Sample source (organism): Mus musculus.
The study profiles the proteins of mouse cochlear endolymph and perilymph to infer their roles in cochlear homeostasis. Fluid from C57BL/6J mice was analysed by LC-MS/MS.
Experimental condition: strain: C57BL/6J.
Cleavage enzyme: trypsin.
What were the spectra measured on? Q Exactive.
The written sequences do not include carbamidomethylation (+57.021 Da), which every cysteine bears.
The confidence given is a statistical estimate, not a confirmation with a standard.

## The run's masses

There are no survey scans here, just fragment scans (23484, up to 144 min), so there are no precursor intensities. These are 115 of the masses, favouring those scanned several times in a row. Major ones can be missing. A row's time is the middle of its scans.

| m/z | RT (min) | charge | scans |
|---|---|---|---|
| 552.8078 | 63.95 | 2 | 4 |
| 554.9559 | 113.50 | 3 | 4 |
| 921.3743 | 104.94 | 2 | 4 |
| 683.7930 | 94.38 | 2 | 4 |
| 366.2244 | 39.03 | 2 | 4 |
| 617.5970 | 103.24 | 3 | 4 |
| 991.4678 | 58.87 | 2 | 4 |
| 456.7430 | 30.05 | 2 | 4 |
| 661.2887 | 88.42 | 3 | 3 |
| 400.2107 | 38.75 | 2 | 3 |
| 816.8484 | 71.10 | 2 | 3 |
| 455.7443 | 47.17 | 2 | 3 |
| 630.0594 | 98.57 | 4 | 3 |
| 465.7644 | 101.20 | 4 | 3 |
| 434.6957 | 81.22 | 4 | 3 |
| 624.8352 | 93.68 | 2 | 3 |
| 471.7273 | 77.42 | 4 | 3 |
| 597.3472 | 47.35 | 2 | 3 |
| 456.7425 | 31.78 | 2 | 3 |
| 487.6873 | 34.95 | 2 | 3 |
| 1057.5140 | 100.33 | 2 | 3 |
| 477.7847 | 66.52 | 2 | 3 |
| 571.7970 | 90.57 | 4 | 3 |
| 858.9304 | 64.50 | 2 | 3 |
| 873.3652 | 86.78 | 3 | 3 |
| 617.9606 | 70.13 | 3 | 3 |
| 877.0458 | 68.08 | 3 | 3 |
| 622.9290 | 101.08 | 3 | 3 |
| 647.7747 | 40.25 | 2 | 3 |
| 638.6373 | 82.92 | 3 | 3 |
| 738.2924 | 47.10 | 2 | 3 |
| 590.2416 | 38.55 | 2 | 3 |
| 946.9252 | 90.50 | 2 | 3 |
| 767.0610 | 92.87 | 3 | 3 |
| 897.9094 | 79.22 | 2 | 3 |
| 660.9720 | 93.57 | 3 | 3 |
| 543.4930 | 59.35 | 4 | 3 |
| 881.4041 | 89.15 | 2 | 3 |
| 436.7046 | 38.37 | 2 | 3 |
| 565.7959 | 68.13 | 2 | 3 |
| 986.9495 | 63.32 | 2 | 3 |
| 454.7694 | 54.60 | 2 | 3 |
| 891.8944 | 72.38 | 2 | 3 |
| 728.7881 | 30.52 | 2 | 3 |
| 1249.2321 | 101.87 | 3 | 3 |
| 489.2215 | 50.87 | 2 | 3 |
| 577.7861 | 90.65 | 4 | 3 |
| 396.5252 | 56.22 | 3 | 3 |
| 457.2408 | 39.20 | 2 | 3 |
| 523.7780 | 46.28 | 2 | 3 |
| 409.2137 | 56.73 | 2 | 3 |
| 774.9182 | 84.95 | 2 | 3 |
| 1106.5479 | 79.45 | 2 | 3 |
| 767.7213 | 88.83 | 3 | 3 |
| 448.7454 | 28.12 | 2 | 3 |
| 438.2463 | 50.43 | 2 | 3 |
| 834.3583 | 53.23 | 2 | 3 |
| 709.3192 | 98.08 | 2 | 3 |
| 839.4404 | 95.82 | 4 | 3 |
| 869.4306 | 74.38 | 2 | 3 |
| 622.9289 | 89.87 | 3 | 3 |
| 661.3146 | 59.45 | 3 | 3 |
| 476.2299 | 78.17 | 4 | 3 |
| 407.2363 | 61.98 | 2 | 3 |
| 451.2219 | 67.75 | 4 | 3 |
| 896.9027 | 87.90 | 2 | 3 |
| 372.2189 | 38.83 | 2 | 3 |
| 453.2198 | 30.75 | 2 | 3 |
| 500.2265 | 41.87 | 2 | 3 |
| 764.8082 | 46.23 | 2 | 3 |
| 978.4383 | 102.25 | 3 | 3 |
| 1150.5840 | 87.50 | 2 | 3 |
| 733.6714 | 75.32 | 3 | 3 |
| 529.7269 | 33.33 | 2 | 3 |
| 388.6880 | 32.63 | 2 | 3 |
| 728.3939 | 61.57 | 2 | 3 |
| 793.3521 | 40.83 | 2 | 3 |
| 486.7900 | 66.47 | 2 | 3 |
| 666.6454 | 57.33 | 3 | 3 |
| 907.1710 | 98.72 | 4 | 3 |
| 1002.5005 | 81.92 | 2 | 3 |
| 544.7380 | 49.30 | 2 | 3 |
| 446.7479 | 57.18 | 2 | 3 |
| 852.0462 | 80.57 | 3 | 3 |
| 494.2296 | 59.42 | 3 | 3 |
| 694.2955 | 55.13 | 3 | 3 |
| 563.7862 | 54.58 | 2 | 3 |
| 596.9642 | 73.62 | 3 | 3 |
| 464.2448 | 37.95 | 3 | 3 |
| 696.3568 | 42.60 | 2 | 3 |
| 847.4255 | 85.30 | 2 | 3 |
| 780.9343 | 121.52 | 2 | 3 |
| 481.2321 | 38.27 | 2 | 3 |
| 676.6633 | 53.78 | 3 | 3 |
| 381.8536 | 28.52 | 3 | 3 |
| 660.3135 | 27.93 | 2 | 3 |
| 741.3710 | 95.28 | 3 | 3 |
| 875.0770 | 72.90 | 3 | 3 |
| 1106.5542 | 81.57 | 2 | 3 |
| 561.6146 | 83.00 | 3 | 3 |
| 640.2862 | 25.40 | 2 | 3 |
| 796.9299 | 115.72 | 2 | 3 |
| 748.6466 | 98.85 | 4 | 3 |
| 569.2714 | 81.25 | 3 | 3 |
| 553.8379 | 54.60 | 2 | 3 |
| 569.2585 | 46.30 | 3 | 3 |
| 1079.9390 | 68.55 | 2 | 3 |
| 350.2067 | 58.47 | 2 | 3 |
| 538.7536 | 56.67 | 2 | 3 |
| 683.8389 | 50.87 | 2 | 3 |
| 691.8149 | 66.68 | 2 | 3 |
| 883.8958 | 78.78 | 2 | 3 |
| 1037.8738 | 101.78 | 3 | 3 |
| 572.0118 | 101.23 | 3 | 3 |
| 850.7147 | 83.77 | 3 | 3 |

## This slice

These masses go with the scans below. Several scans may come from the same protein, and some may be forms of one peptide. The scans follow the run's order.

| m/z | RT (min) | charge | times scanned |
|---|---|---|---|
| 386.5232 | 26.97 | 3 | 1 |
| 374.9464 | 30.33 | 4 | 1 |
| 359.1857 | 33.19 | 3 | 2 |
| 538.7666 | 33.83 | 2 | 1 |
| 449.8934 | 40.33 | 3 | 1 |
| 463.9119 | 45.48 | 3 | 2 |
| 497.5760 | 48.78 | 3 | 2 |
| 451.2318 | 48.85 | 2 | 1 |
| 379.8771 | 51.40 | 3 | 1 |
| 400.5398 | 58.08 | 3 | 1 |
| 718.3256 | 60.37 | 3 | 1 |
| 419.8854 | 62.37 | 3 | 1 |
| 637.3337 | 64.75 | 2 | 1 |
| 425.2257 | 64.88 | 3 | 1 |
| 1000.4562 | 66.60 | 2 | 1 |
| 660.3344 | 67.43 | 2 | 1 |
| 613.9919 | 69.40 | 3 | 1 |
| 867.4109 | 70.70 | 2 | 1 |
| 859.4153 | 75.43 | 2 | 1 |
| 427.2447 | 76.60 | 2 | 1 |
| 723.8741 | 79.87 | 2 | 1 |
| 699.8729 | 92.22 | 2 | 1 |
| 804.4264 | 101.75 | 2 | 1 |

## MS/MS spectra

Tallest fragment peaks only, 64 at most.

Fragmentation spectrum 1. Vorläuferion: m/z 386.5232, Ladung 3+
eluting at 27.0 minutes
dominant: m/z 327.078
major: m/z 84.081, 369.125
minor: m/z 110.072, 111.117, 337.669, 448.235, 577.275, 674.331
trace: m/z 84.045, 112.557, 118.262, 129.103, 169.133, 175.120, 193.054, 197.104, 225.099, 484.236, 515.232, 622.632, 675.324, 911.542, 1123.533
Best match: KMSHPECIR
Confidence: 0.99
Protein: Inhibitor of carbonic anhydrase (Inhca, Q9DBD0)
Fragment annotation:
* 84.045 = imm E-H2O
* 84.081 = imm K-NH3
* 110.072 = imm H
* 175.120 = y1
* 337.669 = y5^2
* 448.235 = y3
* 484.236 = b4
* 515.232 = y8^2
* 577.275 = y4
* 674.331 = y5

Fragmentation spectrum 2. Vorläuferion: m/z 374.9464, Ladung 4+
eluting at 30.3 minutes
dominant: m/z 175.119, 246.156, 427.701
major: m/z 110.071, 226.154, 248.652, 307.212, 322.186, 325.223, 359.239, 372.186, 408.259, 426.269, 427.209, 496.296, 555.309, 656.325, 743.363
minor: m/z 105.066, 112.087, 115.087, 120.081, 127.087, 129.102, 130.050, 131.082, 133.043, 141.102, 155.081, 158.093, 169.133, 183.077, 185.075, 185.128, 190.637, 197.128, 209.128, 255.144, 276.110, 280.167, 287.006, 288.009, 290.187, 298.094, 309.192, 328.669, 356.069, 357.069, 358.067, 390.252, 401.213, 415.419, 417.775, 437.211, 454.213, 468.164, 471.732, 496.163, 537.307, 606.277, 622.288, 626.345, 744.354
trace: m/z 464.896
Best match: KPVTEAQSCHLAR
Confidence: 0.99
Protein: Inhibitor of carbonic anhydrase (Inhca, Q9DBD0)
Fragment annotation:
* 105.066 = b2-NH3^2
* 110.071 = imm H
* 112.087 = imm R-NH3
* 133.043 = imm C(cam)
* 158.093 = y1-NH3
* 169.133 = internal-PV-CO
* 175.119 = y1
* 185.128 = internal-LA
* 197.128 = internal-PV
* 209.128 = b2-NH3
* 226.154 = b2
* 246.156 = y2
* 248.652 = y4^2
* 298.094 = internal-CH
* 307.212 = b3-H2O
* 322.186 = internal-HLA
* 325.223 = b3
* 328.669 = y5^2
* 359.239 = y3
* 372.186 = y6^2
* 408.259 = b4-H2O
* 426.269 = b4
* 427.209 = y7-H2O^2
* 427.701 = y7-NH3^2
* 471.732 = y8^2
* 496.296 = y4
* 537.307 = b5-H2O
* 555.309 = b5
* 626.345 = b6
* 656.325 = y5
* 743.363 = y6

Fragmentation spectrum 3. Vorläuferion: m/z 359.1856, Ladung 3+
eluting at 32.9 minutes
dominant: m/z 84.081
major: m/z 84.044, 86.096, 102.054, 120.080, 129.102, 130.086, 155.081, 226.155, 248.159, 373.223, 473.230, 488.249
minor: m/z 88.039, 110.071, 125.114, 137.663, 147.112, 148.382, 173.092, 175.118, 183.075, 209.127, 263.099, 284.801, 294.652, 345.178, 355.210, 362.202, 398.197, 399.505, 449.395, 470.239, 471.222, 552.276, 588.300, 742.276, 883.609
Best match: KPFDPENTK
Confidence: 0.99
Protein: Alpha-1-antitrypsin 1-5 (Serpina1e, Q00898)
Fragment annotation:
* 84.044 = imm E-H2O
* 84.081 = imm K-NH3
* 88.039 = imm D
* 102.054 = imm E
* 120.080 = imm F
* 129.102 = y1-H2O
* 130.086 = y1-NH3
* 147.112 = y1
* 173.092 = y3-NH3^2
* 209.127 = b2-NH3
* 226.155 = b2
* 248.159 = y2
* 294.652 = y5^2
* 345.178 = y3-NH3
* 355.210 = b3-H2O
* 362.202 = y3
* 373.223 = b3
* 470.239 = b4-H2O
* 471.222 = b4-NH3
* 473.230 = y4-H2O
* 488.249 = b4
* 588.300 = y5

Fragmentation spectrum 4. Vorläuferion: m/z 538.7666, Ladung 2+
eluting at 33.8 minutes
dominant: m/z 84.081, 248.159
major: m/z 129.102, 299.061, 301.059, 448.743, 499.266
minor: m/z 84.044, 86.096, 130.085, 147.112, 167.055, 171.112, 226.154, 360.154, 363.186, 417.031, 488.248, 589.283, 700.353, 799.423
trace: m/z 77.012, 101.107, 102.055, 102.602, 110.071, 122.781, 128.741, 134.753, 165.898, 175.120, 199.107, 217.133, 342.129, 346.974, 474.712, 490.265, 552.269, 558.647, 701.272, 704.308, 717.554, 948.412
Relative to scan 3, the neutral mass is about 0.98 Da heavier. Shared peaks include that scan's b2, b4, y1 and y2. Moved by the same mass: that scan's y3 to 363.186, y5 to 589.283.
Best match: KPFDPEN[+0.9840]TK
Confidence: 0.99
Protein: Alpha-1-antitrypsin 1-5 (Serpina1e, Q00898)
Fragment annotation:
* 84.044 = imm E-H2O
* 84.081 = imm K-NH3
* 101.107 = a1
* 102.055 = imm E
* 129.102 = y1-H2O
* 130.085 = y1-NH3
* 147.112 = y1
* 226.154 = b2
* 248.159 = y2
* 342.129 = internal-DPE
* 360.154 = internal-PFD
* 363.186 = y3
* 488.248 = b4
* 589.283 = y5
* 701.272 = internal-PFDPEN[+0.9840]
* 704.308 = y6

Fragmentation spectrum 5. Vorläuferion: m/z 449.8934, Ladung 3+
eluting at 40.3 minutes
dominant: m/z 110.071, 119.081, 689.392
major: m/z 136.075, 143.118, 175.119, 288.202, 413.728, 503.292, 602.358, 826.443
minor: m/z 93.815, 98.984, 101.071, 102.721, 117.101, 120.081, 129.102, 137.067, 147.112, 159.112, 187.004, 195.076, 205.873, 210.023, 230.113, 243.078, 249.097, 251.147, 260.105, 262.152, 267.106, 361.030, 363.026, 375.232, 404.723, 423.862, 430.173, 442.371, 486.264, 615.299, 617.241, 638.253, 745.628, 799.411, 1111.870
Best match: TQYEHSVQISR
Confidence: 0.99
Protein: SEC14-like 3 (S. cerevisiae) (Sec14l3, Q5SQ27)
Fragment annotation:
* 101.071 = imm Q
* 110.071 = imm H
* 136.075 = imm Y
* 175.119 = y1
* 230.113 = b2
* 249.097 = internal-EH-H2O
* 262.152 = y2
* 267.106 = internal-EH
* 375.232 = y3
* 404.723 = y7-H2O^2
* 413.728 = y7^2
* 430.173 = internal-YEH
* 486.264 = y4-NH3
* 503.292 = y4
* 602.358 = y5
* 615.299 = y10-NH3^2
* 689.392 = y6
* 826.443 = y7

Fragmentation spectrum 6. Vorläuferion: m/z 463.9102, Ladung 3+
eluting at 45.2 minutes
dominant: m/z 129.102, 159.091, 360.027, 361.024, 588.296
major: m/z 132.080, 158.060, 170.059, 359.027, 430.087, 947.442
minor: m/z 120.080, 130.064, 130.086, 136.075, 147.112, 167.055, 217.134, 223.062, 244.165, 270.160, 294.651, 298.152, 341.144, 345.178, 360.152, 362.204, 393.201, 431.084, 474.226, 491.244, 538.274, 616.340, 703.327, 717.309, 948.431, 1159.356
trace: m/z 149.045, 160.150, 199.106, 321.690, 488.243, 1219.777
Relative to scan 3, the neutral mass is about 314.17 Da heavier. Recurring here: that scan's y1, y3, y5 and y5^2.
Best match: WKKPFDPENTK
Confidence: 0.99
Protein: Alpha-1-antitrypsin 1-5 (Serpina1e, Q00898)
Fragment annotation:
* 120.080 = imm F
* 129.102 = y1-H2O
* 130.086 = y1-NH3
* 147.112 = y1
* 159.091 = imm W
* 294.651 = y5^2
* 298.152 = b2-NH3
* 341.144 = internal-PEN
* 345.178 = y3-NH3
* 360.152 = internal-PFD
* 362.204 = y3
* 393.201 = b6-NH3^2
* 474.226 = y8^2
* 491.244 = y4
* 538.274 = y9^2
* 588.296 = y5
* 703.327 = y6
* 947.442 = y8

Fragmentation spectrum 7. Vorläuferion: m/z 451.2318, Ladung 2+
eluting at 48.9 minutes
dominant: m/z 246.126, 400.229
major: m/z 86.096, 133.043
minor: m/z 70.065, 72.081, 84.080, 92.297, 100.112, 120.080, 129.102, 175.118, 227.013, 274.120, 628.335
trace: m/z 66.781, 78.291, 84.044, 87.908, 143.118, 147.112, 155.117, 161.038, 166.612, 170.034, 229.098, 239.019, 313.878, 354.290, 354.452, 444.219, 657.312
Best match: CLLDPQR
Confidence: 0.25
Could also be: something unlisted (0.75)
Protein: Amyloid beta precursor like protein 1 (Aplp1, Q03157), if the peptide is right
Fragment annotation:
* 70.065 = imm P
* 84.044 = imm Q-NH3
* 86.096 = imm L/I
* 133.043 = a1
* 175.118 = y1
* 246.126 = a2
* 274.120 = b2
* 400.229 = y3
* 628.335 = y5

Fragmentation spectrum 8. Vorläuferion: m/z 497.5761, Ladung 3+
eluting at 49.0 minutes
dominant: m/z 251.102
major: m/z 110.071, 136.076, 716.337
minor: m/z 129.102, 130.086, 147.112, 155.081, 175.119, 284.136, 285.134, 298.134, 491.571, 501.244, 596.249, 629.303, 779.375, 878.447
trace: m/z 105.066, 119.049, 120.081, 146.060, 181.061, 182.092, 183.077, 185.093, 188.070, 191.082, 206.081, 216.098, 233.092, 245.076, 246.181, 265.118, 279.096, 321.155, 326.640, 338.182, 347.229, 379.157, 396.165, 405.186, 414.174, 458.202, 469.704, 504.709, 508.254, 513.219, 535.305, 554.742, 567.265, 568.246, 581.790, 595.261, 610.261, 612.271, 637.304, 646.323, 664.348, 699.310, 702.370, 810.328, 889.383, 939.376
Best match: QAEFHVDESTTVK
Confidence: 0.99
Protein: Alpha-1-antitrypsin 1-5 (Serpina1e, Q00898)
Fragment annotation:
* 110.071 = imm H
* 120.081 = imm F
* 129.102 = y1-H2O
* 130.086 = y1-NH3
* 147.112 = y1
* 182.092 = b2-H2O
* 183.077 = b2-NH3
* 246.181 = y2
* 298.134 = b5-H2O^2
* 347.229 = y3
* 396.165 = internal-EFH-H2O
* 405.186 = b7-H2O^2
* 414.174 = internal-EFH
* 458.202 = b4-H2O
* 469.704 = b8-H2O^2
* 491.571 = precursor-H2O^3
* 508.254 = y9^2
* 513.219 = b9-H2O^2
* 535.305 = y5
* 581.790 = y10^2
* 595.261 = b5-H2O
* 596.249 = b5-NH3
* 637.304 = y11-H2O^2
* 664.348 = y6
* 779.375 = y7
* 878.447 = y8
* 939.376 = b8-NH3

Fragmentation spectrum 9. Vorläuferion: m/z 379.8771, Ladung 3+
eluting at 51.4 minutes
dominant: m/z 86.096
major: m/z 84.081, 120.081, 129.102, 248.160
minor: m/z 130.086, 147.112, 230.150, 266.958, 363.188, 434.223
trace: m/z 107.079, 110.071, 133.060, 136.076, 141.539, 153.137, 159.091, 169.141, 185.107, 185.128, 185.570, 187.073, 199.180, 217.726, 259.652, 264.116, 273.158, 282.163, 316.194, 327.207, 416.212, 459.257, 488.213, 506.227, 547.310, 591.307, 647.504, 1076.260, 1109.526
Best match: LKDSFLADTK
Confidence: 0.99
Protein: Corticosteroid-binding globulin (Serpina6, Q06770)
Fragment annotation:
* 84.081 = imm K-NH3
* 86.096 = imm L/I
* 120.081 = imm F
* 129.102 = y1-H2O
* 130.086 = y1-NH3
* 147.112 = y1
* 185.128 = internal-LA
* 187.073 = internal-AD
* 230.150 = y2-H2O
* 248.160 = y2
* 363.188 = y3
* 416.212 = y4-H2O
* 434.223 = y4
* 547.310 = y5
* 591.307 = b5

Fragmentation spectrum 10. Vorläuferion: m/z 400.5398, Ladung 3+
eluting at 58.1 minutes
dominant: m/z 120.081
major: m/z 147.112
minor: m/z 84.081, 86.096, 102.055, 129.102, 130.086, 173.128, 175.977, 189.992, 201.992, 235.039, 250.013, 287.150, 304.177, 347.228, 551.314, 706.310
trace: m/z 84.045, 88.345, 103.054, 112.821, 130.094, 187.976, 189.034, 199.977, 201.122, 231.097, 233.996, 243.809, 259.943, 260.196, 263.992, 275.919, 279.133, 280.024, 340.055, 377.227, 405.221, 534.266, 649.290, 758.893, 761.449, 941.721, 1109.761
Best match: FRTEDGFSLK
Confidence: 0.99
Protein: Antithrombin-III (Serpinc1, P32261)
Fragment annotation:
* 84.045 = imm E-H2O
* 84.081 = imm K-NH3
* 86.096 = imm L/I
* 102.055 = imm E
* 120.081 = imm F
* 129.102 = y1-H2O
* 130.086 = y1-NH3
* 147.112 = y1
* 173.128 = internal-SL-CO
* 201.122 = internal-SL
* 231.097 = internal-TE
* 260.196 = y2
* 287.150 = b2-NH3
* 304.177 = b2
* 347.228 = y3
* 377.227 = a3
* 405.221 = b3
* 534.266 = b4
* 551.314 = y5
* 649.290 = b5
* 706.310 = b6

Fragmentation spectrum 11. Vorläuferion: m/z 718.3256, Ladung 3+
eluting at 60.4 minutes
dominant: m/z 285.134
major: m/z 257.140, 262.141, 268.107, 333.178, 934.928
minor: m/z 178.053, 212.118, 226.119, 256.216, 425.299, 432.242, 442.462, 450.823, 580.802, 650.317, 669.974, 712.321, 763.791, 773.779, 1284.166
Best match: FHTVRDEECSELSMVADK
Confidence: 0.90
Protein: Major urinary protein 11 (Mup11, P04938) (or a close relative)
Fragment annotation:
* 257.140 = a2
* 262.141 = y2
* 285.134 = b2
* 333.178 = y3
* 432.242 = y4
* 650.317 = y6
* 712.321 = precursor-H2O^3
* 934.928 = y16^2

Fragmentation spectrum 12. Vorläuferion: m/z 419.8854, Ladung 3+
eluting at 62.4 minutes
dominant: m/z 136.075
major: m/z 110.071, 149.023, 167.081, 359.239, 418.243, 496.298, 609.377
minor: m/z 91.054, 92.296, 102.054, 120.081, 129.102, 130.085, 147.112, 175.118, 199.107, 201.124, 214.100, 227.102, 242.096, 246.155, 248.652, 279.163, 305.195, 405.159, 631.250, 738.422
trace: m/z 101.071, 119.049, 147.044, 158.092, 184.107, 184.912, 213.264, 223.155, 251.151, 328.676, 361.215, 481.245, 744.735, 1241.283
Best match: QMYPELHIAR
Confidence: 0.99
Protein: Amyloid beta precursor like protein 1 (Aplp1, Q03157)
Fragment annotation:
* 101.071 = a1
* 102.054 = imm E
* 110.071 = imm H
* 136.075 = imm Y
* 158.092 = y1-NH3
* 175.118 = y1
* 199.107 = internal-PE-CO
* 223.155 = internal-LH-CO
* 227.102 = internal-PE
* 242.096 = b2-H2O
* 246.155 = y2
* 248.652 = y4^2
* 251.151 = internal-LH
* 279.163 = y7^3
* 305.195 = y5^2
* 359.239 = y3
* 405.159 = b3-H2O
* 418.243 = y7^2
* 496.298 = y4
* 609.377 = y5
* 631.250 = b5-H2O
* 738.422 = y6

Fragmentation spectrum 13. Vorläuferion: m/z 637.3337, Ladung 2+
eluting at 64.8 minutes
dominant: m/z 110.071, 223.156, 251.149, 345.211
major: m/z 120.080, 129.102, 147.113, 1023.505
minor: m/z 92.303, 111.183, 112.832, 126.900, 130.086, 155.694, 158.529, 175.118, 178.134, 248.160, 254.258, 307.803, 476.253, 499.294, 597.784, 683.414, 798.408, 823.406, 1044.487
Best match: HLTVFEAMPTK
Confidence: 0.99
Protein: Inhibitor of carbonic anhydrase (Inhca, Q9DBD0)
Fragment annotation:
* 110.071 = imm H
* 120.080 = imm F
* 129.102 = y1-H2O
* 130.086 = y1-NH3
* 147.113 = y1
* 223.156 = a2
* 248.160 = y2
* 251.149 = b2
* 345.211 = y3
* 476.253 = y4
* 798.408 = b7
* 823.406 = y7
* 1023.505 = y9

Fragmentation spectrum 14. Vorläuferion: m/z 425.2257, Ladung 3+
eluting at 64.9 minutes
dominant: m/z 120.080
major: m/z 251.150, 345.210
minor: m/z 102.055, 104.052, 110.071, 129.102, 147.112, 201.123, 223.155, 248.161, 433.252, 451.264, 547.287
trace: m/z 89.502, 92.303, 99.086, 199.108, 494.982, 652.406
Same neutral mass as scan 13, in a different charge state and at about the same time. Recurring here: scan 13's b2, y1, y2 and y3.
Best match: HLTVFEAMPTK
Confidence: 0.99
Protein: Inhibitor of carbonic anhydrase (Inhca, Q9DBD0)
Fragment annotation:
* 102.055 = imm E
* 104.052 = imm M
* 110.071 = imm H
* 120.080 = imm F
* 129.102 = y1-H2O
* 147.112 = y1
* 199.108 = internal-PT
* 201.123 = internal-TV
* 223.155 = a2
* 248.161 = y2
* 251.150 = b2
* 345.210 = y3
* 433.252 = b4-H2O
* 451.264 = b4
* 547.287 = y5

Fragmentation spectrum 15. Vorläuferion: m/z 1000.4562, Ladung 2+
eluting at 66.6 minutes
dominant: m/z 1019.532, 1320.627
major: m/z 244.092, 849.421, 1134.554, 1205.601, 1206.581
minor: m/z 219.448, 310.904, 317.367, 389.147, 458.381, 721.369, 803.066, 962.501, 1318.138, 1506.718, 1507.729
Best match: ENYSSVDAN[+0.9840]GIQSQMLSR
Confidence: 0.99
Protein: Cochlin (Coch, Q62507)
Fragment annotation:
* 244.092 = b2
* 389.147 = b3-H2O
* 721.369 = y6
* 849.421 = y7
* 962.501 = y8
* 1019.532 = y9
* 1134.554 = y10
* 1205.601 = y11
* 1320.627 = y12
* 1506.718 = y14
* 1507.729 = y14 iso1

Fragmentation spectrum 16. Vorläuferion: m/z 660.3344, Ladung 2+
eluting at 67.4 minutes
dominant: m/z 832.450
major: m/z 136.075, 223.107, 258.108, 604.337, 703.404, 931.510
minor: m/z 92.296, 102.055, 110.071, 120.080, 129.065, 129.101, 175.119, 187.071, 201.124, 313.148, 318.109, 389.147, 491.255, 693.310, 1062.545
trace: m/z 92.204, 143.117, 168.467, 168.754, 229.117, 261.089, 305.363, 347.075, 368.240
Best match: AGEMVEVLTSQR
Confidence: 0.99
Protein: SEC14-like 3 (S. cerevisiae) (Sec14l3, Q5SQ27)
Fragment annotation:
* 102.055 = imm E
* 129.065 = b2
* 175.119 = y1
* 187.071 = internal-GE
* 201.124 = internal-VE-CO
* 229.117 = internal-VE
* 258.108 = b3
* 261.089 = internal-EM
* 318.109 = internal-GEM
* 389.147 = b4
* 491.255 = y4
* 604.337 = y5
* 703.404 = y6
* 832.450 = y7
* 931.510 = y8
* 1062.545 = y9

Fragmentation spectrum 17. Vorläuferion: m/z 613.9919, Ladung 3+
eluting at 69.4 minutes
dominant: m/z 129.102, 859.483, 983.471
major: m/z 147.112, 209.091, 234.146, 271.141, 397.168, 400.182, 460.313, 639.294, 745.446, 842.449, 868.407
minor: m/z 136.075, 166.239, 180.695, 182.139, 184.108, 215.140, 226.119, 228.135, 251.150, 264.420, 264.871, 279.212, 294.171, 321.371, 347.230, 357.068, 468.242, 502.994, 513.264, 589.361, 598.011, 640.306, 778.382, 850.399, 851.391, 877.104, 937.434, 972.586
Best match: MQHLEQTLNK[+27.9949]ELISK
Confidence: 0.90
Protein: Alpha-1-antitrypsin 1-5 (Serpina1e, Q00898) (or a close relative)
Fragment annotation:
* 129.102 = y1-H2O
* 147.112 = y1
* 215.140 = internal-TL
* 228.135 = internal-LN
* 234.146 = y2
* 251.150 = internal-HL
* 271.141 = internal-NK[+27.9949]
* 347.230 = y3
* 397.168 = b3
* 400.182 = internal-NK[+27.9949]E
* 460.313 = y4
* 589.361 = y5
* 639.294 = b5
* 745.446 = y6
* 842.449 = y7-NH3
* 850.399 = b7-H2O
* 859.483 = y7
* 868.407 = b7
* 972.586 = y8

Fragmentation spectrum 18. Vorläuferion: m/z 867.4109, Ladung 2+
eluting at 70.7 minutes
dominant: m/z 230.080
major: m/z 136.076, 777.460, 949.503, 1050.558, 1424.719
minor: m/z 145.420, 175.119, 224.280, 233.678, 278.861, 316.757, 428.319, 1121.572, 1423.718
Best match: YM[+15.9949]SGGTATGDAIAFTVR
Confidence: 0.90
Protein: Cochlin (Coch, Q62507)
Fragment annotation:
* 136.076 = imm Y
* 175.119 = y1
* 777.460 = y7
* 949.503 = y9
* 1050.558 = y10
* 1423.718 = y15

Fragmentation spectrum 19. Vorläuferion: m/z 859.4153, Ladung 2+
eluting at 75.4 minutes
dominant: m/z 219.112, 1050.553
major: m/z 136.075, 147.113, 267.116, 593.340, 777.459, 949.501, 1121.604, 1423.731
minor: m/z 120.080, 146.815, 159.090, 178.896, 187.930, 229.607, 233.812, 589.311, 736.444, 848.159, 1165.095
Relative to scan 18, this peptide measures about 15.99 Da lighter. The peaks in common include that scan's y7, y9, y10 and y15.
Best match: YMSGGTATGDAIAFTVR
Confidence: 0.90
Protein: Cochlin (Coch, Q62507)
Fragment annotation:
* 120.080 = imm F
* 136.075 = imm Y
* 219.112 = internal-AF
* 267.116 = a2
* 593.340 = y5
* 777.459 = y7
* 949.501 = y9
* 1050.553 = y10
* 1121.604 = y11
* 1423.731 = y15

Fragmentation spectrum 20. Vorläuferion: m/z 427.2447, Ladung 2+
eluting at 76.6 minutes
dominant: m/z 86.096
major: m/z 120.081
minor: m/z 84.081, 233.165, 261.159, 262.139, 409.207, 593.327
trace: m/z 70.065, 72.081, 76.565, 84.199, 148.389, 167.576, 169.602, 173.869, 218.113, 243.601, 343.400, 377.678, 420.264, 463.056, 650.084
Best match: IFLAFDK
Confidence: 0.75
Could also be: something unlisted (0.25)
Protein: Corticosteroid-binding globulin (Serpina6, Q06770), if the peptide is right
Fragment annotation:
* 84.081 = imm K-NH3
* 86.096 = imm L/I
* 120.081 = imm F
* 233.165 = a2
* 261.159 = b2
* 262.139 = y2
* 409.207 = y3
* 593.327 = y5

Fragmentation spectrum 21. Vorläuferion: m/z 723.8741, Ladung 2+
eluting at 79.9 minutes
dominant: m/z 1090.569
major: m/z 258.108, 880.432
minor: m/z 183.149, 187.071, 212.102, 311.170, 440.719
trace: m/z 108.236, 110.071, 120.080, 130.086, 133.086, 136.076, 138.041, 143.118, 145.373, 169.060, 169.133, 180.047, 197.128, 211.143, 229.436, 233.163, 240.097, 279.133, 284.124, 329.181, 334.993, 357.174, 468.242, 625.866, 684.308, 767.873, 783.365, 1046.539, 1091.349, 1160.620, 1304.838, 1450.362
Best match: EGAVPIPVTCFTR
Confidence: 0.85
Could also be: something unlisted (0.15)
Protein: Cochlin (Coch, Q62507)
Fragment annotation:
* 120.080 = imm F
* 169.060 = b2-H2O
* 169.133 = internal-VP-CO
* 183.149 = internal-PI-CO
* 187.071 = b2
* 197.128 = internal-VP
* 211.143 = internal-PI
* 240.097 = b3-H2O
* 258.108 = b3
* 329.181 = a4
* 357.174 = b4
* 440.719 = y7^2
* 684.308 = y5
* 880.432 = y7
* 1090.569 = y9

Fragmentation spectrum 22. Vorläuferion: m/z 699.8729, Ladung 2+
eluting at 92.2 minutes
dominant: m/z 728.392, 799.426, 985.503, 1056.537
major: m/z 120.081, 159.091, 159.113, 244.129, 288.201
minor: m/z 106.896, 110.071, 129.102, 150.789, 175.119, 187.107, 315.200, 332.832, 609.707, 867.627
Best match: SVGVAWAPLDDLR
Confidence: 0.99
Protein: Cochlin (Coch, Q62507)
Fragment annotation:
* 159.091 = imm W
* 159.113 = a2
* 175.119 = y1
* 187.107 = b2
* 244.129 = b3
* 288.201 = y2
* 728.392 = y6
* 799.426 = y7
* 985.503 = y8
* 1056.537 = y9

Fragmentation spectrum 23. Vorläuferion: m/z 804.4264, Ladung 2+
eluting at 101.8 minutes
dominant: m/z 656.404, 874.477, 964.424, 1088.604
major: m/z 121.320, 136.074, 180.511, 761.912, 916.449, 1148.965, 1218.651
Best match: YNLETLMSPLGITR
Confidence: 0.60
Could also be: something unlisted (0.40)
Protein: Alpha-1-antitrypsin 1-5 (Serpina1e, Q00898), if the peptide is right
Fragment annotation:
* 136.074 = imm Y
* 656.404 = y6
* 874.477 = y8
* 1088.604 = y10

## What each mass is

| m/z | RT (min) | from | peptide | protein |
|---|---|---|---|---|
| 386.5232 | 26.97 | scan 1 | KMSHPECIR | Inhca |
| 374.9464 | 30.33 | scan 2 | KPVTEAQSCHLAR | Inhca |
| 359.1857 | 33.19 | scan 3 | KPFDPENTK | Serpina1e |
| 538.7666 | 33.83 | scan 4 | KPFDPEN[+0.9840]TK | Serpina1e |
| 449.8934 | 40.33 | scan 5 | TQYEHSVQISR | Sec14l3 |
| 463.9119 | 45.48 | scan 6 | WKKPFDPENTK | Serpina1e |
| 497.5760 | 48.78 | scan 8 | QAEFHVDESTTVK | Serpina1e |
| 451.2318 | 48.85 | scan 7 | CLLDPQR (only a guess) | Aplp1, if the peptide is right |
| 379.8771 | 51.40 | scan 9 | LKDSFLADTK | Serpina6 |
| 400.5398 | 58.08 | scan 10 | FRTEDGFSLK | Serpinc1 |
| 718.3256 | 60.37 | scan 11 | FHTVRDEECSELSMVADK | Mup11 (or a close relative) |
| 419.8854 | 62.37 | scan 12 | QMYPELHIAR | Aplp1 |
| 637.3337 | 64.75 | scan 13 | HLTVFEAMPTK | Inhca |
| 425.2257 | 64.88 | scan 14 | HLTVFEAMPTK | Inhca |
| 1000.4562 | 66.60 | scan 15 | ENYSSVDAN[+0.9840]GIQSQMLSR | Coch |
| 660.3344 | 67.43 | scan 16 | AGEMVEVLTSQR | Sec14l3 |
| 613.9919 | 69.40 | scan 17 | MQHLEQTLNK[+27.9949]ELISK | Serpina1e (or a close relative) |
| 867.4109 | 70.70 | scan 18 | YM[+15.9949]SGGTATGDAIAFTVR | Coch |
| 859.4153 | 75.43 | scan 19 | YMSGGTATGDAIAFTVR | Coch |
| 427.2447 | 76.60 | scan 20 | IFLAFDK (uncertain) | Serpina6, if the peptide is right |
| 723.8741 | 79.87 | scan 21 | EGAVPIPVTCFTR | Coch |
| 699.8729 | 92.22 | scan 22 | SVGVAWAPLDDLR | Coch |
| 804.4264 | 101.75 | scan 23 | YNLETLMSPLGITR (uncertain) | Serpina1e, if the peptide is right |

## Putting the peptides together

- Scans 1, 2, 13 and 14: 3 peptides of Inhibitor of carbonic anhydrase (Inhca, Q9DBD0). These scans cover residues 61-69, 226-236 and 591-603 of its 700 residues.
- Scans 3, 4, 6, 8 and 17: 4 peptides of Alpha-1-antitrypsin 1-5 (Serpina1e, Q00898). These scans cover residues 212-235 and 278-292 of its 413 residues. 1 of the peptides could also come from a close relative. Scan 23 may belong here too.
- Scans 5 and 16: 2 peptides of SEC14-like 3 (S. cerevisiae) (Sec14l3, Q5SQ27). These scans cover residues 277-287 and 331-342 of its 401 residues.
- Scans 15, 18, 19, 21 and 22: 4 peptides of Cochlin (Coch, Q62507). These scans cover residues 27-39, 101-118, 441-457 and 500-512 of its 552 residues.